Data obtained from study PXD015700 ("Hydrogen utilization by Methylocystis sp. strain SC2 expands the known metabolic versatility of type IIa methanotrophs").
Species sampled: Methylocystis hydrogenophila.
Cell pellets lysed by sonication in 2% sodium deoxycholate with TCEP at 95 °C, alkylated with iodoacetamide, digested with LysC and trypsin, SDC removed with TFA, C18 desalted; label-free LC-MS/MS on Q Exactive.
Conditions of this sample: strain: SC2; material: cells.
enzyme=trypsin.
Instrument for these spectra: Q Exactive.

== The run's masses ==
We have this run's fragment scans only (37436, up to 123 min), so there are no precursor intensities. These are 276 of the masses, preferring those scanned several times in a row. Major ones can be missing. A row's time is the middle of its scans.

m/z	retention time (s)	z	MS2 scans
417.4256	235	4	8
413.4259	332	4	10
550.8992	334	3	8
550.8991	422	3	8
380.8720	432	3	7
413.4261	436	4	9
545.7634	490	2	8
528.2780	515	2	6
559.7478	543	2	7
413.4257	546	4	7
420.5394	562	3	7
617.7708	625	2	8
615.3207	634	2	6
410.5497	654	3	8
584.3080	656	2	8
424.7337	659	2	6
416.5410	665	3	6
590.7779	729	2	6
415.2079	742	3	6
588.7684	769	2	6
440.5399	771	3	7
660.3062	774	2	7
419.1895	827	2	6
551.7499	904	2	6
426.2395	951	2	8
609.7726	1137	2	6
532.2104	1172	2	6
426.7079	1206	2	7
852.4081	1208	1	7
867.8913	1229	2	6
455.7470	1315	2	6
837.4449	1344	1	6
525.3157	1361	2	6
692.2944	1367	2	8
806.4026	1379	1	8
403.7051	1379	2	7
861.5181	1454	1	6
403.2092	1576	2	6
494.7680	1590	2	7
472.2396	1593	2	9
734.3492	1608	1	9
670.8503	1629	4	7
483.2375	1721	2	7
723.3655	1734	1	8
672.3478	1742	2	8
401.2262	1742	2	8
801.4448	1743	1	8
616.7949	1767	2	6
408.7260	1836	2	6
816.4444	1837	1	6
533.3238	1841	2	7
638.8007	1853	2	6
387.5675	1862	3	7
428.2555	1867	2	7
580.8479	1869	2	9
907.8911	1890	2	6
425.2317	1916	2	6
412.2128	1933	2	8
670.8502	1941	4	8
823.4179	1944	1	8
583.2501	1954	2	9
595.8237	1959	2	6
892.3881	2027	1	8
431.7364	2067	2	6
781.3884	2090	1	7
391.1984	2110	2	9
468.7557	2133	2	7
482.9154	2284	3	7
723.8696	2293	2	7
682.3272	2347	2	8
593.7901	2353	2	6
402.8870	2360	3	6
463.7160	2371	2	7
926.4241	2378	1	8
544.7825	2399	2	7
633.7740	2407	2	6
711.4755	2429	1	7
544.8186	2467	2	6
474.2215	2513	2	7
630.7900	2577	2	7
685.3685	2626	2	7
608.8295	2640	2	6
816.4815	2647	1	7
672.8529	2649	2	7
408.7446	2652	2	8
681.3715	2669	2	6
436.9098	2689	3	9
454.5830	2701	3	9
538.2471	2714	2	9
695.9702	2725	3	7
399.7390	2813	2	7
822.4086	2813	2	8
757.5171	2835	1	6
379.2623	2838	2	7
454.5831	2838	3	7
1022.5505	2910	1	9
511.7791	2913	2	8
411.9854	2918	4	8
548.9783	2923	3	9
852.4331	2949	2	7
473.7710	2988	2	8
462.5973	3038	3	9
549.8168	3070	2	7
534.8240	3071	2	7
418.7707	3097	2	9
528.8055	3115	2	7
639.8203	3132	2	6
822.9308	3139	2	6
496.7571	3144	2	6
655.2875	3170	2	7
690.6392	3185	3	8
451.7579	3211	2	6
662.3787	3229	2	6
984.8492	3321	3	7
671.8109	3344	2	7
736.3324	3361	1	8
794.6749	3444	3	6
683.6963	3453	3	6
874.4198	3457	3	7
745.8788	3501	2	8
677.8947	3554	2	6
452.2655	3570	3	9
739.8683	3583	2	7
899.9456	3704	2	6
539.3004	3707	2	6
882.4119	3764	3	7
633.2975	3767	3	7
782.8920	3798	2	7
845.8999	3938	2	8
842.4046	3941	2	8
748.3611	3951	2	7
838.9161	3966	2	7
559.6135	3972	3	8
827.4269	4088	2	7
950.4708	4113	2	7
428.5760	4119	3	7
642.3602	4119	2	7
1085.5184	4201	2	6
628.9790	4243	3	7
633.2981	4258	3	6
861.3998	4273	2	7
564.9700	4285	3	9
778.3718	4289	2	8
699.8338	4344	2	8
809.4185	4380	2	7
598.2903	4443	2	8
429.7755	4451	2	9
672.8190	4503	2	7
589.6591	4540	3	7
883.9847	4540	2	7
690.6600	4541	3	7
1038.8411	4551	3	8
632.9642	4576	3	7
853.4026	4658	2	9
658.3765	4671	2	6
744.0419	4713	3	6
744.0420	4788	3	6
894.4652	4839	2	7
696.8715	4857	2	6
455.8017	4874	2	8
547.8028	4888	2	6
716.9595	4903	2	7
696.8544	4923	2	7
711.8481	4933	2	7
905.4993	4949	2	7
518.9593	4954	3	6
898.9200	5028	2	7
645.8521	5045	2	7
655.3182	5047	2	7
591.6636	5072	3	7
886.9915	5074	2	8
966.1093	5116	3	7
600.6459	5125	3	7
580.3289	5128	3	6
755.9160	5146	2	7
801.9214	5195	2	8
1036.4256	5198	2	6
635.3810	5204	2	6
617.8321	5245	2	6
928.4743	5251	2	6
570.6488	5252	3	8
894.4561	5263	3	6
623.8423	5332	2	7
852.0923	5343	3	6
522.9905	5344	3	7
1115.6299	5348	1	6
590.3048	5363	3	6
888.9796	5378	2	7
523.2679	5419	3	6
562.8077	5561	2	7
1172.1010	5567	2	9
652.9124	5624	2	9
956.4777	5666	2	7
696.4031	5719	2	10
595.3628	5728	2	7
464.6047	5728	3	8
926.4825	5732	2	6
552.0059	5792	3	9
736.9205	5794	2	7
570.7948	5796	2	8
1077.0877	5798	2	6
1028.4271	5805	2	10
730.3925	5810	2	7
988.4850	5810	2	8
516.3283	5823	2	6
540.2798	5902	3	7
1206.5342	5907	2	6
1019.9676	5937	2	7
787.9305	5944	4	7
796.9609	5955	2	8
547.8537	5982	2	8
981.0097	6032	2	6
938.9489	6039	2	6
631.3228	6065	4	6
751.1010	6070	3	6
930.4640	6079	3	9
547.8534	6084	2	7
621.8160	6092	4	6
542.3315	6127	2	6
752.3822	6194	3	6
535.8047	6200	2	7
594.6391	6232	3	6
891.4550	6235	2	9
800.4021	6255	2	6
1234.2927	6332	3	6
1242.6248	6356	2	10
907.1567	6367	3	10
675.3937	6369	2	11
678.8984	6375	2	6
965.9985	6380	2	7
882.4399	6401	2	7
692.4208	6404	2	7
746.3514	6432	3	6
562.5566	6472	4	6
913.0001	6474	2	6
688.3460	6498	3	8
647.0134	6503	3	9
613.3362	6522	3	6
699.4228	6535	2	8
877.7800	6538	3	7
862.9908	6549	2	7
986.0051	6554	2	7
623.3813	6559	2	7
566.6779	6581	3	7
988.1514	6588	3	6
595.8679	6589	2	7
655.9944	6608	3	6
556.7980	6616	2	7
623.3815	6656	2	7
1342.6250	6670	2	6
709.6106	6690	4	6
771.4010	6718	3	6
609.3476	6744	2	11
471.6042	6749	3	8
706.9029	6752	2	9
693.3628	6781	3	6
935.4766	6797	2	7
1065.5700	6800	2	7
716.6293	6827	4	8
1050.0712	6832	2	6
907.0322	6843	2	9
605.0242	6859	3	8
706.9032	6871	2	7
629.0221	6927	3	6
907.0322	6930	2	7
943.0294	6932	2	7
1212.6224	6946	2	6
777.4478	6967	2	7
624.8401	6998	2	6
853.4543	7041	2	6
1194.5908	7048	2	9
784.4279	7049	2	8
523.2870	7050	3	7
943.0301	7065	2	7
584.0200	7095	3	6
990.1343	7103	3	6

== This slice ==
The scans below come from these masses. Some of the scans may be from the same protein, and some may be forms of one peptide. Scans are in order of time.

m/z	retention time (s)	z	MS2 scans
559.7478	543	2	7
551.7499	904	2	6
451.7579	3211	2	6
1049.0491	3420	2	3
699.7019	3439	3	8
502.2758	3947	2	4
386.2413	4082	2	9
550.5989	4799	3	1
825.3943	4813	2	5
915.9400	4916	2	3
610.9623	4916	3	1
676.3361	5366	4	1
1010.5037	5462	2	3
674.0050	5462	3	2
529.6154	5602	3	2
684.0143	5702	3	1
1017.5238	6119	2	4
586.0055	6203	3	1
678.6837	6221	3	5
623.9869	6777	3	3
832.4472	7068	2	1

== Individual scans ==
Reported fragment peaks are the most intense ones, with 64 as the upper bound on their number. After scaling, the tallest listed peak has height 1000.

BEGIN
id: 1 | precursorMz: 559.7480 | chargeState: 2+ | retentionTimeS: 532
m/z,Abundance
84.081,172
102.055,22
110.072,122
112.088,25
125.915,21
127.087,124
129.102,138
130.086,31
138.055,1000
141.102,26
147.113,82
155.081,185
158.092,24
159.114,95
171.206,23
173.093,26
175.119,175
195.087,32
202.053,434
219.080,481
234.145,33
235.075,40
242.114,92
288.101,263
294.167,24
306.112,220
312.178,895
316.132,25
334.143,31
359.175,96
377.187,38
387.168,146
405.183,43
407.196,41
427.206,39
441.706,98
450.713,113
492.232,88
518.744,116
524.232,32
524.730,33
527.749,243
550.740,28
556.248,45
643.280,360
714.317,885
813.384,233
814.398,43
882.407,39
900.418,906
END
Candidate: AM(ox)SVASEDHR, probability 99%
Peak identities: {"y1": 175.12, "y2": 312.18, "y3": 427.21, "y4": 556.25, "y5": 643.28, "y6": 714.32, "y7": 813.38, "y7++": 407.20, "y8": 900.42, "y8++": 450.71, "y9++": 524.23, "b2": 219.08, "b3": 306.11, "b4": 405.18, "y1-NH3": 158.09, "y2-H2O": 294.17, "y8-H2O": 882.41, "y8-H2O++": 441.71, "y9-CH4SO++": 492.23, "b2-CH4SO": 155.08, "b3-CH4SO": 242.11, "b3-H2O": 288.10, "b4-H2O": 387.17, "a4": 377.19, "precursor-CH4SO++": 527.75, "precursor-H2O++": 550.74, "M(ox)S internal": 235.08, "M(ox)SV-H2O internal": 316.13, "M(ox)SV internal": 334.14, "imm E": 102.06, "imm H": 110.07, "imm R-NH3": 112.09, "y9++ isotope": 524.73}

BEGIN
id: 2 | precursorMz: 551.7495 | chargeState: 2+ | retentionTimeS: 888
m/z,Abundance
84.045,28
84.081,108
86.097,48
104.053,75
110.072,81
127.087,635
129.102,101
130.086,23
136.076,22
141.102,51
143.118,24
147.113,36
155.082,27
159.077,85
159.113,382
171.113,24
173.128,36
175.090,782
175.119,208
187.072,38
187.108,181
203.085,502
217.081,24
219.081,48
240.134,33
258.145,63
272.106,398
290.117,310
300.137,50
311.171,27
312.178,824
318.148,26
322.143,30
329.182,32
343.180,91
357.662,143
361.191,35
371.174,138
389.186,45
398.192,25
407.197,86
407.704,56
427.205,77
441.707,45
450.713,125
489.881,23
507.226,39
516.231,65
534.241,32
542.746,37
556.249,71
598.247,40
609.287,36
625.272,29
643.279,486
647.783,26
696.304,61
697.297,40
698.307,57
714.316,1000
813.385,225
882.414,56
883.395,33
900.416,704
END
Compared with scan 1, this peptide measures about 16.00 Da lighter. The peaks in common include that scan's y3, y4, y5, y6, y7, y7++, y8 and y8++. Moved by the same mass, divided by the ion's charge: scan 1's b2 to 203.09, b3 to 290.12, b4 to 389.19, y9++ to 516.23.
Candidate: AMSVASEDHR, probability 99%
Peak identities: {"y1": 175.12, "y2": 312.18, "y3": 427.21, "y4": 556.25, "y5": 643.28, "y5++": 322.14, "y6": 714.32, "y6++": 357.66, "y7": 813.39, "y7++": 407.20, "y8": 900.42, "y8++": 450.71, "y9++": 516.23, "b2": 203.09, "b3": 290.12, "b4": 389.19, "y5-H2O": 625.27, "y6-H2O": 696.30, "y7-H2O++": 398.19, "y8-H2O": 882.41, "y8-NH3": 883.40, "y8-H2O++": 441.71, "y9-H2O++": 507.23, "b3-H2O": 272.11, "b4-H2O": 371.17, "a2": 175.09, "a4": 361.19, "precursor-H2O++": 542.75, "VA-CO internal": 143.12, "AS internal": 159.08, "SV-CO internal": 159.11, "VA internal": 171.11, "SV internal": 187.11, "SE internal": 217.08, "MS internal": 219.08, "SVA-H2O internal": 240.13, "SVA internal": 258.15, "MSV-H2O internal": 300.14, "MSV internal": 318.15, "imm E-H2O": 84.05, "imm M": 104.05, "imm H": 110.07}

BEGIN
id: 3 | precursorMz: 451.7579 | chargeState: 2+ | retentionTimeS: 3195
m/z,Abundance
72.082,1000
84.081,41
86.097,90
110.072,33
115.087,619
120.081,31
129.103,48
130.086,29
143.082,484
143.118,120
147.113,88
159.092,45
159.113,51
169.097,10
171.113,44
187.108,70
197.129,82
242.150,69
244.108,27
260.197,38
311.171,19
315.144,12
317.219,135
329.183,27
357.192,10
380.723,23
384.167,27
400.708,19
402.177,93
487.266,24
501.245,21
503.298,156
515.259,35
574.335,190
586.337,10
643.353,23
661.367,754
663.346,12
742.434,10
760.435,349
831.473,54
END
Candidate: AAVSAWGLK, probability 99%
Peak identities: {"y1": 147.11, "y2": 260.20, "y3": 317.22, "y4": 503.30, "y5": 574.34, "y6": 661.37, "y7": 760.44, "y7++": 380.72, "y8": 831.47, "b2": 143.08, "b3": 242.15, "b4": 329.18, "y1-H2O": 129.10, "y1-NH3": 130.09, "y6-H2O": 643.35, "b4-H2O": 311.17, "a2": 115.09, "AV-CO internal": 143.12, "VS-CO internal": 159.11, "VS-H2O internal": 169.10, "AV internal": 171.11, "VS internal": 187.11, "WG internal": 244.11, "AWG internal": 315.14, "WGL internal": 357.19, "SAWG internal": 402.18, "imm V": 72.08, "imm K-NH3": 84.08, "imm L/I": 86.10, "imm W": 159.09}

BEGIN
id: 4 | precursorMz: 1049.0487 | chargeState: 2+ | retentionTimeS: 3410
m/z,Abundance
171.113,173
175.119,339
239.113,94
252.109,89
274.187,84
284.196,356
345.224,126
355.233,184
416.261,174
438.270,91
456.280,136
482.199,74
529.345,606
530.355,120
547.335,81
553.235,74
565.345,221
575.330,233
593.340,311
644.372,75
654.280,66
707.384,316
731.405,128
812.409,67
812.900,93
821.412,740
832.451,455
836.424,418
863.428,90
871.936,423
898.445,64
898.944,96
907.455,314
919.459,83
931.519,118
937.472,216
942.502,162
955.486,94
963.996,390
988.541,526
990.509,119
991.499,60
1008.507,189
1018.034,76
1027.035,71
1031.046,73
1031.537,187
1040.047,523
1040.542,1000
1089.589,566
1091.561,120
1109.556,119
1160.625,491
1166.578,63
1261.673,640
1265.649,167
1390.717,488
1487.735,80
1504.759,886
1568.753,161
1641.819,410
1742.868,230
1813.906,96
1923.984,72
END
Candidate: AVLATHNETATGVTSDIAAVR, probability 99%
Peak identities: {"y1": 175.12, "y2": 274.19, "y3": 345.22, "y4": 416.26, "y5": 529.35, "y6": 644.37, "y7": 731.41, "y8": 832.45, "y9": 931.52, "y10": 988.54, "y11": 1089.59, "y12": 1160.63, "y13": 1261.67, "y14": 1390.72, "y15": 1504.76, "y16": 1641.82, "y16++": 821.41, "y17": 1742.87, "y17++": 871.94, "y18": 1813.91, "y18++": 907.46, "y19++": 964.00, "b2": 171.11, "b3": 284.20, "b4": 355.23, "b5": 456.28, "b6": 593.34, "b7": 707.38, "b8": 836.42, "b9": 937.47, "b10": 1008.51, "b11": 1109.56, "b12": 1166.58, "b13": 1265.65, "b16": 1568.75, "y15-NH3": 1487.74, "y16-H2O++": 812.41, "y16-NH3++": 812.90, "y17-NH3++": 863.43, "y18-H2O++": 898.45, "y18-NH3++": 898.94, "y19-NH3++": 955.49, "b5-H2O": 438.27, "b6-H2O": 575.33, "b9-H2O": 919.46, "a6": 565.35, "precursor-H2O++": 1040.05, "precursor-NH3++": 1040.54, "TH internal": 239.11, "HN internal": 252.11, "THNE internal": 482.20}

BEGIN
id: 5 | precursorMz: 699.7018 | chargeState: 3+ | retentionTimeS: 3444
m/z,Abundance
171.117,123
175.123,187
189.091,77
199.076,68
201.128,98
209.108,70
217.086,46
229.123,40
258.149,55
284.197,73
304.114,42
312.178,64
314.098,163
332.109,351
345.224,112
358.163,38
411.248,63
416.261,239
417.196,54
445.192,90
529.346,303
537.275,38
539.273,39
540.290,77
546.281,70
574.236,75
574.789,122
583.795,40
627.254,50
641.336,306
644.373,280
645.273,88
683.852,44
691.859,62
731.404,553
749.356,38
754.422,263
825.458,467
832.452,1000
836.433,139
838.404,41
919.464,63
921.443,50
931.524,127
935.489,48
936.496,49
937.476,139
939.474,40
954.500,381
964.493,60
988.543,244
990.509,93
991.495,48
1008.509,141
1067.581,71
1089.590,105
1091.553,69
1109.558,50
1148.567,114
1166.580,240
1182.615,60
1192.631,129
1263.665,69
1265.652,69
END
Same neutral mass as scan 4, in a different charge state. The peaks in common include that scan's y4, y5, y6, y7, y8, y9, y10 and y11.
Candidate: AVLATHNETATGVTSDIAAVR, probability 99%
Peak identities: {"y3": 345.22, "y4": 416.26, "y5": 529.35, "y6": 644.37, "y7": 731.40, "y8": 832.45, "y9": 931.52, "y10": 988.54, "y11": 1089.59, "b3": 284.20, "b8": 836.43, "b9": 937.48, "b10": 1008.51, "b11": 1109.56, "b12": 1166.58, "b12++": 583.80, "b13": 1265.65, "b14++": 683.85, "b9-H2O": 919.46, "b10-H2O": 990.51, "b11-H2O": 1091.55, "b11-H2O++": 546.28, "b12-H2O": 1148.57, "b12-H2O++": 574.79, "TSD internal": 304.11, "TSDI internal": 417.20}

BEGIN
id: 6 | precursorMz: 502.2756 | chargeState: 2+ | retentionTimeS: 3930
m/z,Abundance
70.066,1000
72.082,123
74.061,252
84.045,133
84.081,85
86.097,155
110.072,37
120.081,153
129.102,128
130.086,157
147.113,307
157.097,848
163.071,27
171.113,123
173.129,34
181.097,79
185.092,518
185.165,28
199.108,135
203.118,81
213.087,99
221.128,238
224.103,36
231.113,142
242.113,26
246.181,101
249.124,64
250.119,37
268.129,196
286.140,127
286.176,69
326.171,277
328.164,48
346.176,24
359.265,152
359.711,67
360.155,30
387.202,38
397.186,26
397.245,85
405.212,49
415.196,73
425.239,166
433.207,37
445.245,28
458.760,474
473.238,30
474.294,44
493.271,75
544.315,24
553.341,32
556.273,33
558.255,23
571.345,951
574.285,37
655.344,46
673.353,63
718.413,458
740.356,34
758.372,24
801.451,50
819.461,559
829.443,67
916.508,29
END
Candidate: SPTFPDLVK, probability 99%
Peak identities: {"y1": 147.11, "y2": 246.18, "y3": 359.27, "y4": 474.29, "y5": 571.35, "y5++": 286.18, "y6": 718.41, "y6++": 359.71, "y7": 819.46, "y8": 916.51, "y8++": 458.76, "b2": 185.09, "b3": 286.14, "b4": 433.21, "b7": 758.37, "y1-H2O": 129.10, "y1-NH3": 130.09, "y7-H2O": 801.45, "b3-H2O": 268.13, "b4-H2O": 415.20, "b7-H2O": 740.36, "a2": 157.10, "a4": 405.21, "precursor-H2O++": 493.27, "PT-CO internal": 171.11, "PT-H2O internal": 181.10, "PT internal": 199.11, "PD internal": 213.09, "TF-CO internal": 221.13, "TF-H2O internal": 231.11, "TF internal": 249.12, "PDL internal": 326.17, "PTF-H2O internal": 328.16, "PTF internal": 346.18, "FPD internal": 360.16, "PDLV internal": 425.24, "FPDL internal": 473.24, "PTFPD internal": 558.26, "imm P": 70.07, "imm V": 72.08, "imm T": 74.06, "imm K-NH3": 84.08, "imm L/I": 86.10, "imm F": 120.08}

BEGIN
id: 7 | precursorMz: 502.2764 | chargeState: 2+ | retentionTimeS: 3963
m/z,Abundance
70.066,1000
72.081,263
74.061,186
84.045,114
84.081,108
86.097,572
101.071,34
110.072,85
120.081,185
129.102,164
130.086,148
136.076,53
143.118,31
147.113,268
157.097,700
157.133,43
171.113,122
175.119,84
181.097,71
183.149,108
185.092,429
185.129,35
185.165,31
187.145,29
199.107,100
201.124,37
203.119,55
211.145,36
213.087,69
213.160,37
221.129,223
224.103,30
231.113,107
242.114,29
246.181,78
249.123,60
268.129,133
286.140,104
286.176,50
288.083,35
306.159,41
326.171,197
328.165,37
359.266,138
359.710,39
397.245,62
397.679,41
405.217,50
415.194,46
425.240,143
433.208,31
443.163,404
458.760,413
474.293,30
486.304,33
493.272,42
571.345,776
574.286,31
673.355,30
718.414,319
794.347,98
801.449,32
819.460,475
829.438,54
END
The same precursor as scan 6. Shared peaks include that scan's y3, y4, y5, y5++, y6, y6++, y7 and y8++.
Candidate: SPTFPDLVK, probability 99%
Peak identities: {"y1": 147.11, "y2": 246.18, "y3": 359.27, "y4": 474.29, "y5": 571.35, "y5++": 286.18, "y6": 718.41, "y6++": 359.71, "y7": 819.46, "y8++": 458.76, "b2": 185.09, "b3": 286.14, "b4": 433.21, "y1-H2O": 129.10, "y1-NH3": 130.09, "y7-H2O": 801.45, "b3-H2O": 268.13, "b4-H2O": 415.19, "a2": 157.10, "precursor-H2O++": 493.27, "PT-CO internal": 171.11, "PT-H2O internal": 181.10, "LV-CO internal": 185.17, "PT internal": 199.11, "PD internal": 213.09, "LV internal": 213.16, "TF-CO internal": 221.13, "TF-H2O internal": 231.11, "TF internal": 249.12, "PDL internal": 326.17, "PDLV internal": 425.24, "imm P": 70.07, "imm V": 72.08, "imm T": 74.06, "imm K-NH3": 84.08, "imm L/I": 86.10, "imm F": 120.08}

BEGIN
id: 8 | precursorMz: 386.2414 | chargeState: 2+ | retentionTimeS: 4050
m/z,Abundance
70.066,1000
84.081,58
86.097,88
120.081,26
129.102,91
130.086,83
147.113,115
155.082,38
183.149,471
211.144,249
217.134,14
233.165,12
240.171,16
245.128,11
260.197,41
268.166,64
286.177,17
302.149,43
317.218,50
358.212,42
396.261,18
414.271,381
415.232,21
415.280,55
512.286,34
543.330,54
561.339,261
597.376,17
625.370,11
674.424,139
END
Candidate: PLFPGLK, probability 99%
Peak identities: {"y1": 147.11, "y2": 260.20, "y3": 317.22, "y4": 414.27, "y5": 561.34, "y6": 674.42, "b2": 211.14, "b3": 358.21, "b5": 512.29, "b6": 625.37, "y1-H2O": 129.10, "y1-NH3": 130.09, "y4-H2O": 396.26, "a2": 183.15, "a6": 597.38, "PG internal": 155.08, "FP-CO internal": 217.13, "FP internal": 245.13, "PGL internal": 268.17, "FPG internal": 302.15, "LFPG internal": 415.23, "imm P": 70.07, "imm K-NH3": 84.08, "imm L/I": 86.10, "imm F": 120.08}

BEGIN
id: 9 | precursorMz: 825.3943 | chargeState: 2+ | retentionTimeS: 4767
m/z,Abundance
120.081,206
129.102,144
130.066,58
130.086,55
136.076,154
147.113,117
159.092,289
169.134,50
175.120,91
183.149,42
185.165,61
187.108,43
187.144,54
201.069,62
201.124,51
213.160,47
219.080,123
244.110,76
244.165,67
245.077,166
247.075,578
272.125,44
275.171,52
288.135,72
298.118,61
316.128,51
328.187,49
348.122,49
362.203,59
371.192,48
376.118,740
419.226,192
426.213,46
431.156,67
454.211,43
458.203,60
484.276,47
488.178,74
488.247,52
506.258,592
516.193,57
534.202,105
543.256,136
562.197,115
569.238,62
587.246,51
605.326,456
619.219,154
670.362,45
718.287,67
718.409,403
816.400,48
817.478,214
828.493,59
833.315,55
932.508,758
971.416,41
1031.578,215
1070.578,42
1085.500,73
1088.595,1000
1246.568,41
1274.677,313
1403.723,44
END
Candidate: MDEWGVDVIVSGSQK, probability 99%
Peak identities: {"y1": 147.11, "y2": 275.17, "y3": 362.20, "y4": 419.23, "y5": 506.26, "y6": 605.33, "y7": 718.41, "y8": 817.48, "y9": 932.51, "y10": 1031.58, "y11": 1088.60, "y12": 1274.68, "y13": 1403.72, "b2": 247.08, "b3": 376.12, "b4": 562.20, "b5": 619.22, "b6": 718.29, "b7": 833.32, "y1-H2O": 129.10, "y1-NH3": 130.09, "y5-H2O": 488.25, "y11-H2O": 1070.58, "a2": 219.08, "a3": 348.12, "a4": 534.20, "VI-CO internal": 185.17, "VS internal": 187.11, "VI internal": 213.16, "WG internal": 244.11, "DE internal": 245.08, "GVD internal": 272.13, "EW-CO internal": 288.14, "EW-H2O internal": 298.12, "EW internal": 316.13, "DVI internal": 328.19, "GVDV internal": 371.19, "DEW internal": 431.16, "WGVD internal": 458.20, "DEWG internal": 488.18, "imm W": 159.09}

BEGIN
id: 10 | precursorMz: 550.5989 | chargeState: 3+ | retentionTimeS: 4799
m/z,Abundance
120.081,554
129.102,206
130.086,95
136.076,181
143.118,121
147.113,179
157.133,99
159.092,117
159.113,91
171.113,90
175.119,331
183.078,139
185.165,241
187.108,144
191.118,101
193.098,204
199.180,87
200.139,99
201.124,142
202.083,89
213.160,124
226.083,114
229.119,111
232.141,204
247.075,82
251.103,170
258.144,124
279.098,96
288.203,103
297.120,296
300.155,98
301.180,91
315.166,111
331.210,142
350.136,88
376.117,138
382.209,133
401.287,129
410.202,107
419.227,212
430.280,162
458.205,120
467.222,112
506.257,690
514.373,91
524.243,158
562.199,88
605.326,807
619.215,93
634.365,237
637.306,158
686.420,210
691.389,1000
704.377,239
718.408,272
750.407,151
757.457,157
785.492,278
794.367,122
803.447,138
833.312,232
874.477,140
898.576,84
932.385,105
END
The same neutral mass as scan 9, in a different charge state. Shared peaks include scan 9's b4, b5, b7, y1, y4, y5, y6 and y7.
Candidate: MDEWGVDVIVSGSQK, probability 99%
Peak identities: {"y1": 147.11, "y4": 419.23, "y5": 506.26, "y6": 605.33, "y7": 718.41, "b2": 247.08, "b3": 376.12, "b4": 562.20, "b5": 619.22, "b7": 833.31, "b8": 932.39, "y1-H2O": 129.10, "y1-NH3": 130.09, "y2-NH3": 258.14, "WGVD internal": 458.21, "imm W": 159.09}

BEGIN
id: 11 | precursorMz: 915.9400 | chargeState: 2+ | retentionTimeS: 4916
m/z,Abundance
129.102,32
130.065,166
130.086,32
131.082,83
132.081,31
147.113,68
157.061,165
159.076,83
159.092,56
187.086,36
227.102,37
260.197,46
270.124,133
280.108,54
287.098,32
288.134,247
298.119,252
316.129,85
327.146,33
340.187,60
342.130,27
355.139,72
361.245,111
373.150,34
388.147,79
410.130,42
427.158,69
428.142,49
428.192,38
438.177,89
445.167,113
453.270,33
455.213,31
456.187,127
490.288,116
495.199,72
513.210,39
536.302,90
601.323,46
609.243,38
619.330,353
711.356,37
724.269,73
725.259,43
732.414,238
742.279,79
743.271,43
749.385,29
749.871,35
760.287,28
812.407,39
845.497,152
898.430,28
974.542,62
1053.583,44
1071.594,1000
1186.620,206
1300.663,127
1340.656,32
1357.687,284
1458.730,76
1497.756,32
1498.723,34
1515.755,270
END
Candidate: EWGTGNDPELIEETLK, probability 99%
Peak identities: {"y1": 147.11, "y2": 260.20, "y3": 361.25, "y4": 490.29, "y5": 619.33, "y6": 732.41, "y7": 845.50, "y8": 974.54, "y9": 1071.59, "y9++": 536.30, "y10": 1186.62, "y11": 1300.66, "y12": 1357.69, "y13": 1458.73, "y14": 1515.76, "b2": 316.13, "b3": 373.15, "b7": 760.29, "y1-H2O": 129.10, "y1-NH3": 130.09, "y5-H2O": 601.32, "y9-H2O": 1053.58, "y12-NH3": 1340.66, "y14-H2O": 1497.76, "y14-NH3": 1498.72, "y14-NH3++": 749.87, "b2-H2O": 298.12, "b3-H2O": 355.14, "b4-H2O": 456.19, "b5-H2O": 513.21, "b7-H2O": 742.28, "a2": 288.13, "GT-CO internal": 131.08, "GT internal": 159.08, "PE internal": 227.10, "GND internal": 287.10, "PEL internal": 340.19, "DPE internal": 342.13, "TGND internal": 388.15, "PELI internal": 453.27, "DPEL internal": 455.21, "PELIEE internal": 711.36, "imm W": 159.09}

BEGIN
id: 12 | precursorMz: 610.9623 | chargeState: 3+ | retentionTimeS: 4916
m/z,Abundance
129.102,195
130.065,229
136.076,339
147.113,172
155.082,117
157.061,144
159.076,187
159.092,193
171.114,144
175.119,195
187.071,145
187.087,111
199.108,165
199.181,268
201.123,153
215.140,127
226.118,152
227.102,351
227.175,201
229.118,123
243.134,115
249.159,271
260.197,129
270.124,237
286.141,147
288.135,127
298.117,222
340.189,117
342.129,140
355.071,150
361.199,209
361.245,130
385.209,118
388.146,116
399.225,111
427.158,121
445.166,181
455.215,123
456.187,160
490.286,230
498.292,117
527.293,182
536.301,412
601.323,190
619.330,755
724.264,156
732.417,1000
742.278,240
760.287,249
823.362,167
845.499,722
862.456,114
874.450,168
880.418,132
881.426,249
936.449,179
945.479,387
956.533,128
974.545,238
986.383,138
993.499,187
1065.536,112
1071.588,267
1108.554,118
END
Same neutral mass as scan 11, in a different charge state and at about the same time. Recurring here: scan 11's y3, y4, y5, y6, y7, y8, y9 and y9++.
Candidate: EWGTGNDPELIEETLK, probability 99%
Peak identities: {"y1": 147.11, "y2": 260.20, "y3": 361.25, "y4": 490.29, "y5": 619.33, "y6": 732.42, "y7": 845.50, "y8": 974.55, "y9": 1071.59, "y9++": 536.30, "b7": 760.29, "b9": 986.38, "y1-H2O": 129.10, "y5-H2O": 601.32, "y8-H2O": 956.53, "y9-H2O++": 527.29, "b2-H2O": 298.12, "b4-H2O": 456.19, "b7-H2O": 742.28, "a2": 288.14, "GT internal": 159.08, "PE-CO internal": 199.11, "LI-CO internal": 199.18, "TL internal": 215.14, "PE internal": 227.10, "LI internal": 227.18, "EL internal": 243.13, "PEL internal": 340.19, "DPE internal": 342.13, "TGND internal": 388.15, "DPEL internal": 455.22, "imm W": 159.09}

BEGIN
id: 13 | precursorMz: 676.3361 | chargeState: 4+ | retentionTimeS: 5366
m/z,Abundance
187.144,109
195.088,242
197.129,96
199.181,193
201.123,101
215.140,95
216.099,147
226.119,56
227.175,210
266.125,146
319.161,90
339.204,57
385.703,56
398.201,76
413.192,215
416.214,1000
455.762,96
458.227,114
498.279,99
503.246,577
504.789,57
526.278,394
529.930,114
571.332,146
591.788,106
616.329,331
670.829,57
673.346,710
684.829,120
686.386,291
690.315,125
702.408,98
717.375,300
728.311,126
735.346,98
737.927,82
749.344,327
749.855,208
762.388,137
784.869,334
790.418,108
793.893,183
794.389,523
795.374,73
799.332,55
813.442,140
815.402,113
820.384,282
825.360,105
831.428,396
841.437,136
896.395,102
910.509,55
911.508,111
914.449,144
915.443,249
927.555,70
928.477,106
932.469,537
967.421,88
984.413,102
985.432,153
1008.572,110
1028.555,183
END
Candidate: GHAFIFPASGTGGWEAAITNTLSPGDK, probability 99%
Peak identities: {"y3": 319.16, "y4": 416.21, "y5": 503.25, "y6": 616.33, "y7": 717.38, "y8": 831.43, "y9": 932.47, "b2": 195.09, "b3": 266.13, "b4": 413.19, "b5": 526.28, "b6": 673.35, "b7++": 385.70, "b8": 841.44, "b9": 928.48, "y4-H2O": 398.20, "y9-NH3": 915.44, "y9-NH3++": 458.23, "b13-H2O++": 591.79, "b14-H2O++": 684.83, "b15-H2O++": 749.34, "b16-H2O++": 784.87, "b17-H2O++": 820.38, "a5": 498.28, "a8": 813.44, "IT-CO internal": 187.14, "IT-H2O internal": 197.13, "LS internal": 201.12, "IT internal": 215.14, "TN internal": 216.10}

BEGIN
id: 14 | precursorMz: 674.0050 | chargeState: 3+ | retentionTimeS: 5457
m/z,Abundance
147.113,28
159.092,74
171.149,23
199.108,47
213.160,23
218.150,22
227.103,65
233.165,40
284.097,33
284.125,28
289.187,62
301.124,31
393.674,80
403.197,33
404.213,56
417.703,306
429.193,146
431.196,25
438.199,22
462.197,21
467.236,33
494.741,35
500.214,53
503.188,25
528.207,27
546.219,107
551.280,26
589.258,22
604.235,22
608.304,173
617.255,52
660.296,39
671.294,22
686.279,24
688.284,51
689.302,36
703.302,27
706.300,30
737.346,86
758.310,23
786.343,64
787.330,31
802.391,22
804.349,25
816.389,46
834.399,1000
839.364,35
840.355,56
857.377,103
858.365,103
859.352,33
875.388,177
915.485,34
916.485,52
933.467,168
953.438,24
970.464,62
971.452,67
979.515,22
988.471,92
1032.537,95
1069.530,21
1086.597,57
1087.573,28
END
Candidate: WNSDTVTAIVVPEGFDAAK, probability 99%
Peak identities: {"y1": 147.11, "y2": 218.15, "y3": 289.19, "y4": 404.21, "y5": 551.28, "y6": 608.30, "y7": 737.35, "y8": 834.40, "y8++": 417.70, "y9": 933.47, "y9++": 467.24, "y10": 1032.54, "b4": 503.19, "b5": 604.24, "b6": 703.30, "b7": 804.35, "b8": 875.39, "b9": 988.47, "y8-H2O": 816.39, "b6-NH3": 686.28, "b7-H2O": 786.34, "b7-NH3": 787.33, "b8-H2O": 857.38, "b8-NH3": 858.37, "b9-H2O": 970.46, "b9-NH3": 971.45, "b10-H2O": 1069.53, "PE-CO internal": 199.11, "IV internal": 213.16, "PE internal": 227.10, "PEG internal": 284.13, "PEGFD internal": 546.22, "PEGFDA internal": 617.26, "imm W": 159.09}

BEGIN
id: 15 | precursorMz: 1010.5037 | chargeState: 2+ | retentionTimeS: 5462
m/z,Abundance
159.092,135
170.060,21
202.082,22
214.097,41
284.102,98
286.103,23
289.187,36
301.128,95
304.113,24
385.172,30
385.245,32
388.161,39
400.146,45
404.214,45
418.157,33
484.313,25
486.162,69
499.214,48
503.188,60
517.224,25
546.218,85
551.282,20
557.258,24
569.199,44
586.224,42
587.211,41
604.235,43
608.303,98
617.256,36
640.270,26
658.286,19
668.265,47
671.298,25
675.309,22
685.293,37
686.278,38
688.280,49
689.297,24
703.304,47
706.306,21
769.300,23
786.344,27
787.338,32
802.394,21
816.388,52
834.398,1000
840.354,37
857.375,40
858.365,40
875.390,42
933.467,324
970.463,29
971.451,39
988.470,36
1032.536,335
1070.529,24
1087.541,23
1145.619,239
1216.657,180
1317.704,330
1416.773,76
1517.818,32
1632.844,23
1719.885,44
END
Same neutral mass as scan 14, in a different charge state and at about the same time. Recurring here: scan 14's b9, y3, y4, y5, y6, y8, y9 and y10.
Candidate: WNSDTVTAIVVPEGFDAAK, probability 99%
Peak identities: {"y3": 289.19, "y4": 404.21, "y5": 551.28, "y6": 608.30, "y8": 834.40, "y9": 933.47, "y10": 1032.54, "y11": 1145.62, "y12": 1216.66, "y13": 1317.70, "y14": 1416.77, "y15": 1517.82, "y16": 1632.84, "y17": 1719.89, "b2": 301.13, "b3": 388.16, "b4": 503.19, "b5": 604.24, "b6": 703.30, "b8": 875.39, "b9": 988.47, "b10": 1087.54, "y8-H2O": 816.39, "b2-NH3": 284.10, "b4-NH3": 486.16, "b5-H2O": 586.22, "b5-NH3": 587.21, "b6-H2O": 685.29, "b6-NH3": 686.28, "b7-H2O": 786.34, "b8-H2O": 857.38, "b8-NH3": 858.37, "b9-H2O": 970.46, "b9-NH3": 971.45, "a6": 675.31, "NS internal": 202.08, "SDT-H2O internal": 286.10, "SDT internal": 304.11, "VTAI internal": 385.25, "NSDT internal": 418.16, "PEGFD internal": 546.22, "PEGFDA internal": 617.26, "imm W": 159.09}

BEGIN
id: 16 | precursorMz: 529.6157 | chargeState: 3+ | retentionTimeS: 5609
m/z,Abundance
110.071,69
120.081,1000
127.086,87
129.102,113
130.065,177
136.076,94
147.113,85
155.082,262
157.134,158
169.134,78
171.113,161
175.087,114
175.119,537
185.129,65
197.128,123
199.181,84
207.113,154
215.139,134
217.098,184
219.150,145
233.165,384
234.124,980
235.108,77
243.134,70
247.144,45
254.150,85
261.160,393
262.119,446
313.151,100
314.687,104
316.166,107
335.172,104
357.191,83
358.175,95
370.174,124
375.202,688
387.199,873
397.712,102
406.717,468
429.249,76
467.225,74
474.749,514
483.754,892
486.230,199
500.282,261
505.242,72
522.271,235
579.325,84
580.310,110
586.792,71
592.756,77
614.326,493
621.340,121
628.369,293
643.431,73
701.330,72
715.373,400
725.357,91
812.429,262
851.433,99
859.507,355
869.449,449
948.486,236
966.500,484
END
Candidate: NFLFVPGPTNLPDR, probability 99%
Peak identities: {"y1": 175.12, "y3": 387.20, "y4": 500.28, "y5": 614.33, "y6": 715.37, "y7": 812.43, "y7++": 406.72, "y8": 869.45, "y9": 966.50, "y9++": 483.75, "b2": 262.12, "b3": 375.20, "b4": 522.27, "b5": 621.34, "y3-NH3": 370.17, "y7-H2O++": 397.71, "y8-H2O": 851.43, "y9-H2O": 948.49, "y9-H2O++": 474.75, "b3-H2O": 357.19, "b3-NH3": 358.18, "b4-NH3": 505.24, "a2": 234.12, "PG-CO internal": 127.09, "PG internal": 155.08, "VP-CO internal": 169.13, "VP internal": 197.13, "FV-CO internal": 219.15, "FL-CO internal": 233.17, "FV internal": 247.14, "VPG internal": 254.15, "FL internal": 261.16, "PTN internal": 313.15, "PGPTN internal": 467.23, "PGPTNL internal": 580.31, "imm F": 120.08}

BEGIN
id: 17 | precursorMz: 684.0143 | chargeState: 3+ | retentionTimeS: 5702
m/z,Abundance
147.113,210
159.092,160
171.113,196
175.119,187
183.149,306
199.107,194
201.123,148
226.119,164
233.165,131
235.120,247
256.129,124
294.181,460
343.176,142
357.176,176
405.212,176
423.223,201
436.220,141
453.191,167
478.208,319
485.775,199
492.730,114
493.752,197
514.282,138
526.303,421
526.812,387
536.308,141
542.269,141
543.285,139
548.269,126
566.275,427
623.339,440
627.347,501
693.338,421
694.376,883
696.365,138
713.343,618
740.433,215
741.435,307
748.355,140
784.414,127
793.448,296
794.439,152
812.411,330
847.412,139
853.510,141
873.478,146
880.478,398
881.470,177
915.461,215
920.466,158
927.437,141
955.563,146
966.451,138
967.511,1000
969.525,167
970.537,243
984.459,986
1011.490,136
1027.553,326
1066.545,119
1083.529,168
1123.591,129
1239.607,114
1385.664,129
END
Candidate: HPAM(ox)LFVDGVSSVASLEFK, probability 99%
Peak identities: {"y1": 147.11, "y2": 294.18, "y3": 423.22, "y4": 536.31, "y5": 623.34, "y6": 694.38, "y7": 793.45, "y8": 880.48, "y9": 967.51, "y11": 1123.59, "b2": 235.12, "b4": 453.19, "b5": 566.28, "b6": 713.34, "b6++": 357.18, "b7": 812.41, "b8": 927.44, "b9": 984.46, "b9++": 492.73, "b10": 1083.53, "b10++": 542.27, "y3-H2O": 405.21, "b5-H2O": 548.27, "b9-CH4SO": 920.47, "b9-H2O": 966.45, "a7": 784.41, "VA internal": 171.11, "SL internal": 201.12}

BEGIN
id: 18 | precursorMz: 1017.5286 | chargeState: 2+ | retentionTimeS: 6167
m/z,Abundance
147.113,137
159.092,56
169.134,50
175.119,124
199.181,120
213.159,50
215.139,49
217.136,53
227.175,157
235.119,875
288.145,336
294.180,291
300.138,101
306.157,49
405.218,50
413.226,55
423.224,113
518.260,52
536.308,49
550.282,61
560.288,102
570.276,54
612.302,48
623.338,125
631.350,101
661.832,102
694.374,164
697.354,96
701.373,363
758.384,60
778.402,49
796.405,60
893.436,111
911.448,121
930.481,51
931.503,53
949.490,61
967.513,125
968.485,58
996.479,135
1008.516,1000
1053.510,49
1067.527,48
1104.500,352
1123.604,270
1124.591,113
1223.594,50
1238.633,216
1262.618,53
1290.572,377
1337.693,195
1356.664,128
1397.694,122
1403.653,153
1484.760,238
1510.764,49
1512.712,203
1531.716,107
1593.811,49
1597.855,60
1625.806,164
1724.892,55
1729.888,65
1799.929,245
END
Compared with scan 17, the neutral mass is about 15.98 Da lighter. Recurring here: that scan's y1, y2, y3, y4, y5, y6, y9 and y11. Shifted by that mass: scan 17's b6 to 697.35, b8 to 911.45, b10 to 1067.53.
Candidate: HPAMLFVDGVSSVASLEFK, probability 90%
Peak identities: {"y1": 147.11, "y2": 294.18, "y3": 423.22, "y4": 536.31, "y5": 623.34, "y6": 694.37, "y9": 967.51, "y11": 1123.60, "y12": 1238.63, "y13": 1337.69, "y14": 1484.76, "y15": 1597.86, "y17": 1799.93, "b2": 235.12, "b3": 306.16, "b5": 550.28, "b6": 697.35, "b7": 796.41, "b8": 911.45, "b10": 1067.53, "y3-H2O": 405.22, "y9-H2O": 949.49, "b3-H2O": 288.15, "b7-H2O": 778.40, "b8-H2O": 893.44, "b12-H2O": 1223.59, "b12-H2O++": 612.30, "b13-H2O++": 661.83, "b16-H2O": 1593.81, "precursor-H2O++": 1008.52, "PAM internal": 300.14, "PAMLF internal": 560.29}

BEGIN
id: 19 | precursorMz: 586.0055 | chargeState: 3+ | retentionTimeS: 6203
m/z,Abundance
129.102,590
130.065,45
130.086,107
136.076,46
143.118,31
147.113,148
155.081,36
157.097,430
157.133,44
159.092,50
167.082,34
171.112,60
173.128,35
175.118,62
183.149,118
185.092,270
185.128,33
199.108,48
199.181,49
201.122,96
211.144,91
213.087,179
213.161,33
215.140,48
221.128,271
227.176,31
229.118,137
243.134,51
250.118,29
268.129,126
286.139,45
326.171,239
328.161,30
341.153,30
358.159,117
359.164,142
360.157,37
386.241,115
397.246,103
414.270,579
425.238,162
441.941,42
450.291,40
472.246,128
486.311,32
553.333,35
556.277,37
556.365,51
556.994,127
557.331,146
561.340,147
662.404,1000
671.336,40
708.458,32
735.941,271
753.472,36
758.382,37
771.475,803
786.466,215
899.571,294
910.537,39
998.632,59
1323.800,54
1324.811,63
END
Against scan 7, the neutral mass is about 752.46 Da heavier. Shared peaks include scan 7's b2, b3 and y1. Moved by the same mass, divided by the ion's charge: that scan's y2 to 998.63 (y9 here), y5 to 1323.80 (y12 here), y5++ to 662.40 (y12++ here), y6++ to 735.94 (y13++ here).
Candidate: SPTFPDLVKPLFPGLK, probability 99%
Peak identities: {"y1": 147.11, "y4": 414.27, "y5": 561.34, "y7": 771.48, "y7++": 386.24, "y8": 899.57, "y8++": 450.29, "y9": 998.63, "y10++": 556.37, "y12": 1323.80, "y12++": 662.40, "y13++": 735.94, "y14++": 786.47, "y15+++": 556.99, "b2": 185.09, "b3": 286.14, "y1-H2O": 129.10, "y1-NH3": 130.09, "y4-NH3": 397.25, "b2-H2O": 167.08, "b3-H2O": 268.13, "a2": 157.10, "GL-CO internal": 143.12, "PG internal": 155.08, "GL internal": 171.11, "PL-CO internal": 183.15, "PT internal": 199.11, "DL-CO internal": 201.12, "PL internal": 211.14, "PD internal": 213.09, "LV internal": 213.16, "DL internal": 229.12, "PDL internal": 326.17, "FPD internal": 360.16, "PDLV internal": 425.24, "PDLVK internal": 553.33, "PTFPDL internal": 671.34, "y15+++ isotope": 557.33, "y12 isotope": 1324.81}

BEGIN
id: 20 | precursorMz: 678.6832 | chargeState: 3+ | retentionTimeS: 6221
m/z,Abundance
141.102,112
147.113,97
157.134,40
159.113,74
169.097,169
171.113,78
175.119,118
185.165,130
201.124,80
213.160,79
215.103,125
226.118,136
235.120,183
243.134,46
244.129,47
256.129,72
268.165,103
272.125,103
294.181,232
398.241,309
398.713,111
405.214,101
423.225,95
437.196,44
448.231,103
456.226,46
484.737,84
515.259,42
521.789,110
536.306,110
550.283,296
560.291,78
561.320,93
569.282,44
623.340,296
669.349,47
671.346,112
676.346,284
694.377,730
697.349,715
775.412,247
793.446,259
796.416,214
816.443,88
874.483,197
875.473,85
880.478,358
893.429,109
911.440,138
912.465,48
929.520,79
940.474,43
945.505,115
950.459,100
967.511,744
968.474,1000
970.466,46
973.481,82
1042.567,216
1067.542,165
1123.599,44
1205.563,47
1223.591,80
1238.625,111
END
The same neutral mass as scan 18, at another charge. The peaks in common include that scan's y2, y3, y4, y5, y6, y9, y11 and y12.
Candidate: HPAMLFVDGVSSVASLEFK, probability 99%
Peak identities: {"y1": 147.11, "y2": 294.18, "y3": 423.23, "y4": 536.31, "y5": 623.34, "y6": 694.38, "y7": 793.45, "y8": 880.48, "y9": 967.51, "y11": 1123.60, "y12": 1238.63, "y13++": 669.35, "b2": 235.12, "b4": 437.20, "b5": 550.28, "b6": 697.35, "b7": 796.42, "b7++": 398.71, "b8": 911.44, "b8++": 456.23, "b9": 968.47, "b9++": 484.74, "b10": 1067.54, "y3-H2O": 405.21, "y18-NH3++": 940.47, "b8-H2O": 893.43, "b9-H2O": 950.46, "b12-H2O": 1223.59, "PA-CO internal": 141.10, "PA internal": 169.10, "VA internal": 171.11, "SL internal": 201.12, "VD internal": 215.10, "GVS-H2O internal": 226.12, "LE internal": 243.13, "GVS internal": 244.13, "VDG internal": 272.13, "PAMLF internal": 560.29}

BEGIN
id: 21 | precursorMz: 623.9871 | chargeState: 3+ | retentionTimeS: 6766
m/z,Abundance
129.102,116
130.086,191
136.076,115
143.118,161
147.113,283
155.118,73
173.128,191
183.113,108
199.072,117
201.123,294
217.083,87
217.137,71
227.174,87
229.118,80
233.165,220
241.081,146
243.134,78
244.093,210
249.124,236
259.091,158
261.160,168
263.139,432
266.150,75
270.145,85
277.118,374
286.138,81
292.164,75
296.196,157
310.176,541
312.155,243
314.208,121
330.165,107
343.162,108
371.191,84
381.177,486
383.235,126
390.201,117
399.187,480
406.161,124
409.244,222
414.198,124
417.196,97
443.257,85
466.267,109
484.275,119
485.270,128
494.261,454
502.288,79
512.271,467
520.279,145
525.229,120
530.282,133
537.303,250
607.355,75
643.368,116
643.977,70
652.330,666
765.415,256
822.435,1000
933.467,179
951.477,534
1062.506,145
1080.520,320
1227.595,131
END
Candidate: ESLSILFEEGLDQVYK, probability 99%
Peak identities: {"y1": 147.11, "y2": 310.18, "y3": 409.24, "y4": 537.30, "y5": 652.33, "y6": 765.42, "y7": 822.44, "y8": 951.48, "y9": 1080.52, "y10": 1227.60, "b2": 217.08, "b3": 330.17, "b4": 417.20, "b5": 530.28, "b6": 643.37, "y1-H2O": 129.10, "y1-NH3": 130.09, "y2-H2O": 292.16, "y4-NH3": 520.28, "y8-H2O": 933.47, "y9-H2O": 1062.51, "b2-H2O": 199.07, "b3-H2O": 312.16, "b4-H2O": 399.19, "b5-H2O": 512.27, "a5": 502.29, "SL-CO internal": 173.13, "SL-H2O internal": 183.11, "SL internal": 201.12, "IL internal": 227.17, "LD internal": 229.12, "LF-CO internal": 233.17, "EE-H2O internal": 241.08, "DQ internal": 244.09, "FE-CO internal": 249.12, "EE internal": 259.09, "LF internal": 261.16, "VY internal": 263.14, "FE internal": 277.12, "GLD internal": 286.14, "LSI-H2O internal": 296.20, "LSI internal": 314.21, "DQV internal": 343.16, "LFE internal": 390.20, "FEE internal": 406.16, "GLDQ internal": 414.20, "imm Y": 136.08}

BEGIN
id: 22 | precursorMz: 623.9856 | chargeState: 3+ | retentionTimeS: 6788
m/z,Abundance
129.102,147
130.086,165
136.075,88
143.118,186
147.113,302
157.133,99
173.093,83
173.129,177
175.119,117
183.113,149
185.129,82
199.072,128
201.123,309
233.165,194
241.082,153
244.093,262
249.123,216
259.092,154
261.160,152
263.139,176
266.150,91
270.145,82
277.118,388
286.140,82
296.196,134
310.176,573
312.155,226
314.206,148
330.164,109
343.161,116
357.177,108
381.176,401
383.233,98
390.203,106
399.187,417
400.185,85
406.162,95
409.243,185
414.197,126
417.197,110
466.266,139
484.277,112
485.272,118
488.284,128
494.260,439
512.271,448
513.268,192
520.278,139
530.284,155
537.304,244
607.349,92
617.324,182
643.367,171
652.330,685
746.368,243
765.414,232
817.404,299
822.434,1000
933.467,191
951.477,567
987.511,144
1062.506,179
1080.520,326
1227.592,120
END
The same precursor as scan 21 and at about the same time. The peaks in common include scan 21's y3, y4, y5, y6, y7, y8, y9 and y10.
Candidate: ESLSILFEEGLDQVYK, probability 99%
Peak identities: {"y1": 147.11, "y2": 310.18, "y3": 409.24, "y4": 537.30, "y5": 652.33, "y6": 765.41, "y7": 822.43, "y8": 951.48, "y9": 1080.52, "y10": 1227.59, "b3": 330.16, "b4": 417.20, "b5": 530.28, "b6": 643.37, "y1-H2O": 129.10, "y1-NH3": 130.09, "y4-NH3": 520.28, "y8-H2O": 933.47, "y9-H2O": 1062.51, "b2-H2O": 199.07, "b3-H2O": 312.16, "b4-H2O": 399.19, "b5-H2O": 512.27, "SL-CO internal": 173.13, "SL-H2O internal": 183.11, "SL internal": 201.12, "LF-CO internal": 233.17, "EE-H2O internal": 241.08, "DQ internal": 244.09, "FE-CO internal": 249.12, "EE internal": 259.09, "LF internal": 261.16, "VY internal": 263.14, "FE internal": 277.12, "GLD internal": 286.14, "LSI-H2O internal": 296.20, "LSI internal": 314.21, "DQV internal": 343.16, "LDQ internal": 357.18, "LFE internal": 390.20, "FEE internal": 406.16, "GLDQ internal": 414.20, "imm Y": 136.08}

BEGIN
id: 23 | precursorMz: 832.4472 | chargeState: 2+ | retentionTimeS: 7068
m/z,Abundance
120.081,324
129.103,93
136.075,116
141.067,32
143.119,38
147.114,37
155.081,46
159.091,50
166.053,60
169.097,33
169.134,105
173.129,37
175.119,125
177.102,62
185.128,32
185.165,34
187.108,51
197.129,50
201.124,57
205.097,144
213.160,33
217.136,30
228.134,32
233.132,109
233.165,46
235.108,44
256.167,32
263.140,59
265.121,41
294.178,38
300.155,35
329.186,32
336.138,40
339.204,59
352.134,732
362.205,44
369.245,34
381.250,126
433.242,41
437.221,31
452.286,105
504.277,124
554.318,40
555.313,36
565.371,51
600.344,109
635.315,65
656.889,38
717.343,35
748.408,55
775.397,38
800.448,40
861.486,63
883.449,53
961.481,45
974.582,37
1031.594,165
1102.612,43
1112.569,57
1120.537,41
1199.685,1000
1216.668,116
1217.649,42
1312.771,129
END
Candidate: GFM(ox)LPAGLLLMAASQK, probability 99%
Peak identities: {"y1": 147.11, "y3": 362.21, "y4": 433.24, "y5": 504.28, "y6": 635.32, "y7": 748.41, "y8": 861.49, "y9": 974.58, "y10": 1031.59, "y11": 1102.61, "y12": 1199.69, "y12++": 600.34, "y13": 1312.77, "y13++": 656.89, "b2": 205.10, "b3": 352.13, "y1-H2O": 129.10, "a2": 177.10, "precursor-CH4SO++": 800.45, "PA internal": 169.10, "LPAG internal": 339.20, "PAGLL internal": 452.29, "PAGLLL internal": 565.37, "imm F": 120.08}

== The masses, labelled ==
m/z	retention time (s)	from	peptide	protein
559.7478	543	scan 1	AM(ox)SVASEDHR	Serine--glyoxylate aminotransferase (A0A3G8M626)
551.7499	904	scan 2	AMSVASEDHR	Serine--glyoxylate aminotransferase (A0A3G8M626)
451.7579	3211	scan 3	AAVSAWGLK	Serine--glyoxylate aminotransferase (A0A3G8M626)
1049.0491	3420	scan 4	AVLATHNETATGVTSDIAAVR	Serine--glyoxylate aminotransferase (A0A3G8M626)
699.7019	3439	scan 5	AVLATHNETATGVTSDIAAVR	Serine--glyoxylate aminotransferase (A0A3G8M626)
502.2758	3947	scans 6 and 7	SPTFPDLVK	Serine--glyoxylate aminotransferase (A0A3G8M626)
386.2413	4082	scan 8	PLFPGLK	Serine--glyoxylate aminotransferase (A0A3G8M626)
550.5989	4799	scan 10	MDEWGVDVIVSGSQK	Serine--glyoxylate aminotransferase (A0A3G8M626)
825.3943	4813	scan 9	MDEWGVDVIVSGSQK	Serine--glyoxylate aminotransferase (A0A3G8M626)
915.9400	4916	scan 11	EWGTGNDPELIEETLK	Serine--glyoxylate aminotransferase (A0A3G8M626)
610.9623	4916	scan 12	EWGTGNDPELIEETLK	Serine--glyoxylate aminotransferase (A0A3G8M626)
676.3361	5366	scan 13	GHAFIFPASGTGGWEAAITNTLSPGDK	Serine--glyoxylate aminotransferase (A0A3G8M626)
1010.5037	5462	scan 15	WNSDTVTAIVVPEGFDAAK	Serine--glyoxylate aminotransferase (A0A3G8M626)
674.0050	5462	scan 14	WNSDTVTAIVVPEGFDAAK	Serine--glyoxylate aminotransferase (A0A3G8M626)
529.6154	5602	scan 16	NFLFVPGPTNLPDR	Serine--glyoxylate aminotransferase (A0A3G8M626)
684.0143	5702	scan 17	HPAM(ox)LFVDGVSSVASLEFK	a variant or close relative of Serine--glyoxylate aminotransferase (A0A3G8M626)
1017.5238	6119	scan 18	HPAMLFVDGVSSVASLEFK	a variant or close relative of Serine--glyoxylate aminotransferase (A0A3G8M626)
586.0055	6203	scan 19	SPTFPDLVKPLFPGLK	Serine--glyoxylate aminotransferase (A0A3G8M626)
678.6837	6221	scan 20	HPAMLFVDGVSSVASLEFK	a variant or close relative of Serine--glyoxylate aminotransferase (A0A3G8M626)
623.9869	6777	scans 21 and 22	ESLSILFEEGLDQVYK	Serine--glyoxylate aminotransferase (A0A3G8M626)
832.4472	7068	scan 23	GFM(ox)LPAGLLLMAASQK	Serine--glyoxylate aminotransferase (A0A3G8M626)

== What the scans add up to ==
- Scans 1, 2, 3, 4, 5, 6, 7, 8, 9, 10, 11, 12, 13, 14, 15, 16, 17, 18, 19, 20, 21, 22 and 23: 14 peptides of Serine--glyoxylate aminotransferase (EHO51_12220, A0A3G8M626, Methylocystis rosea) or of its close relatives.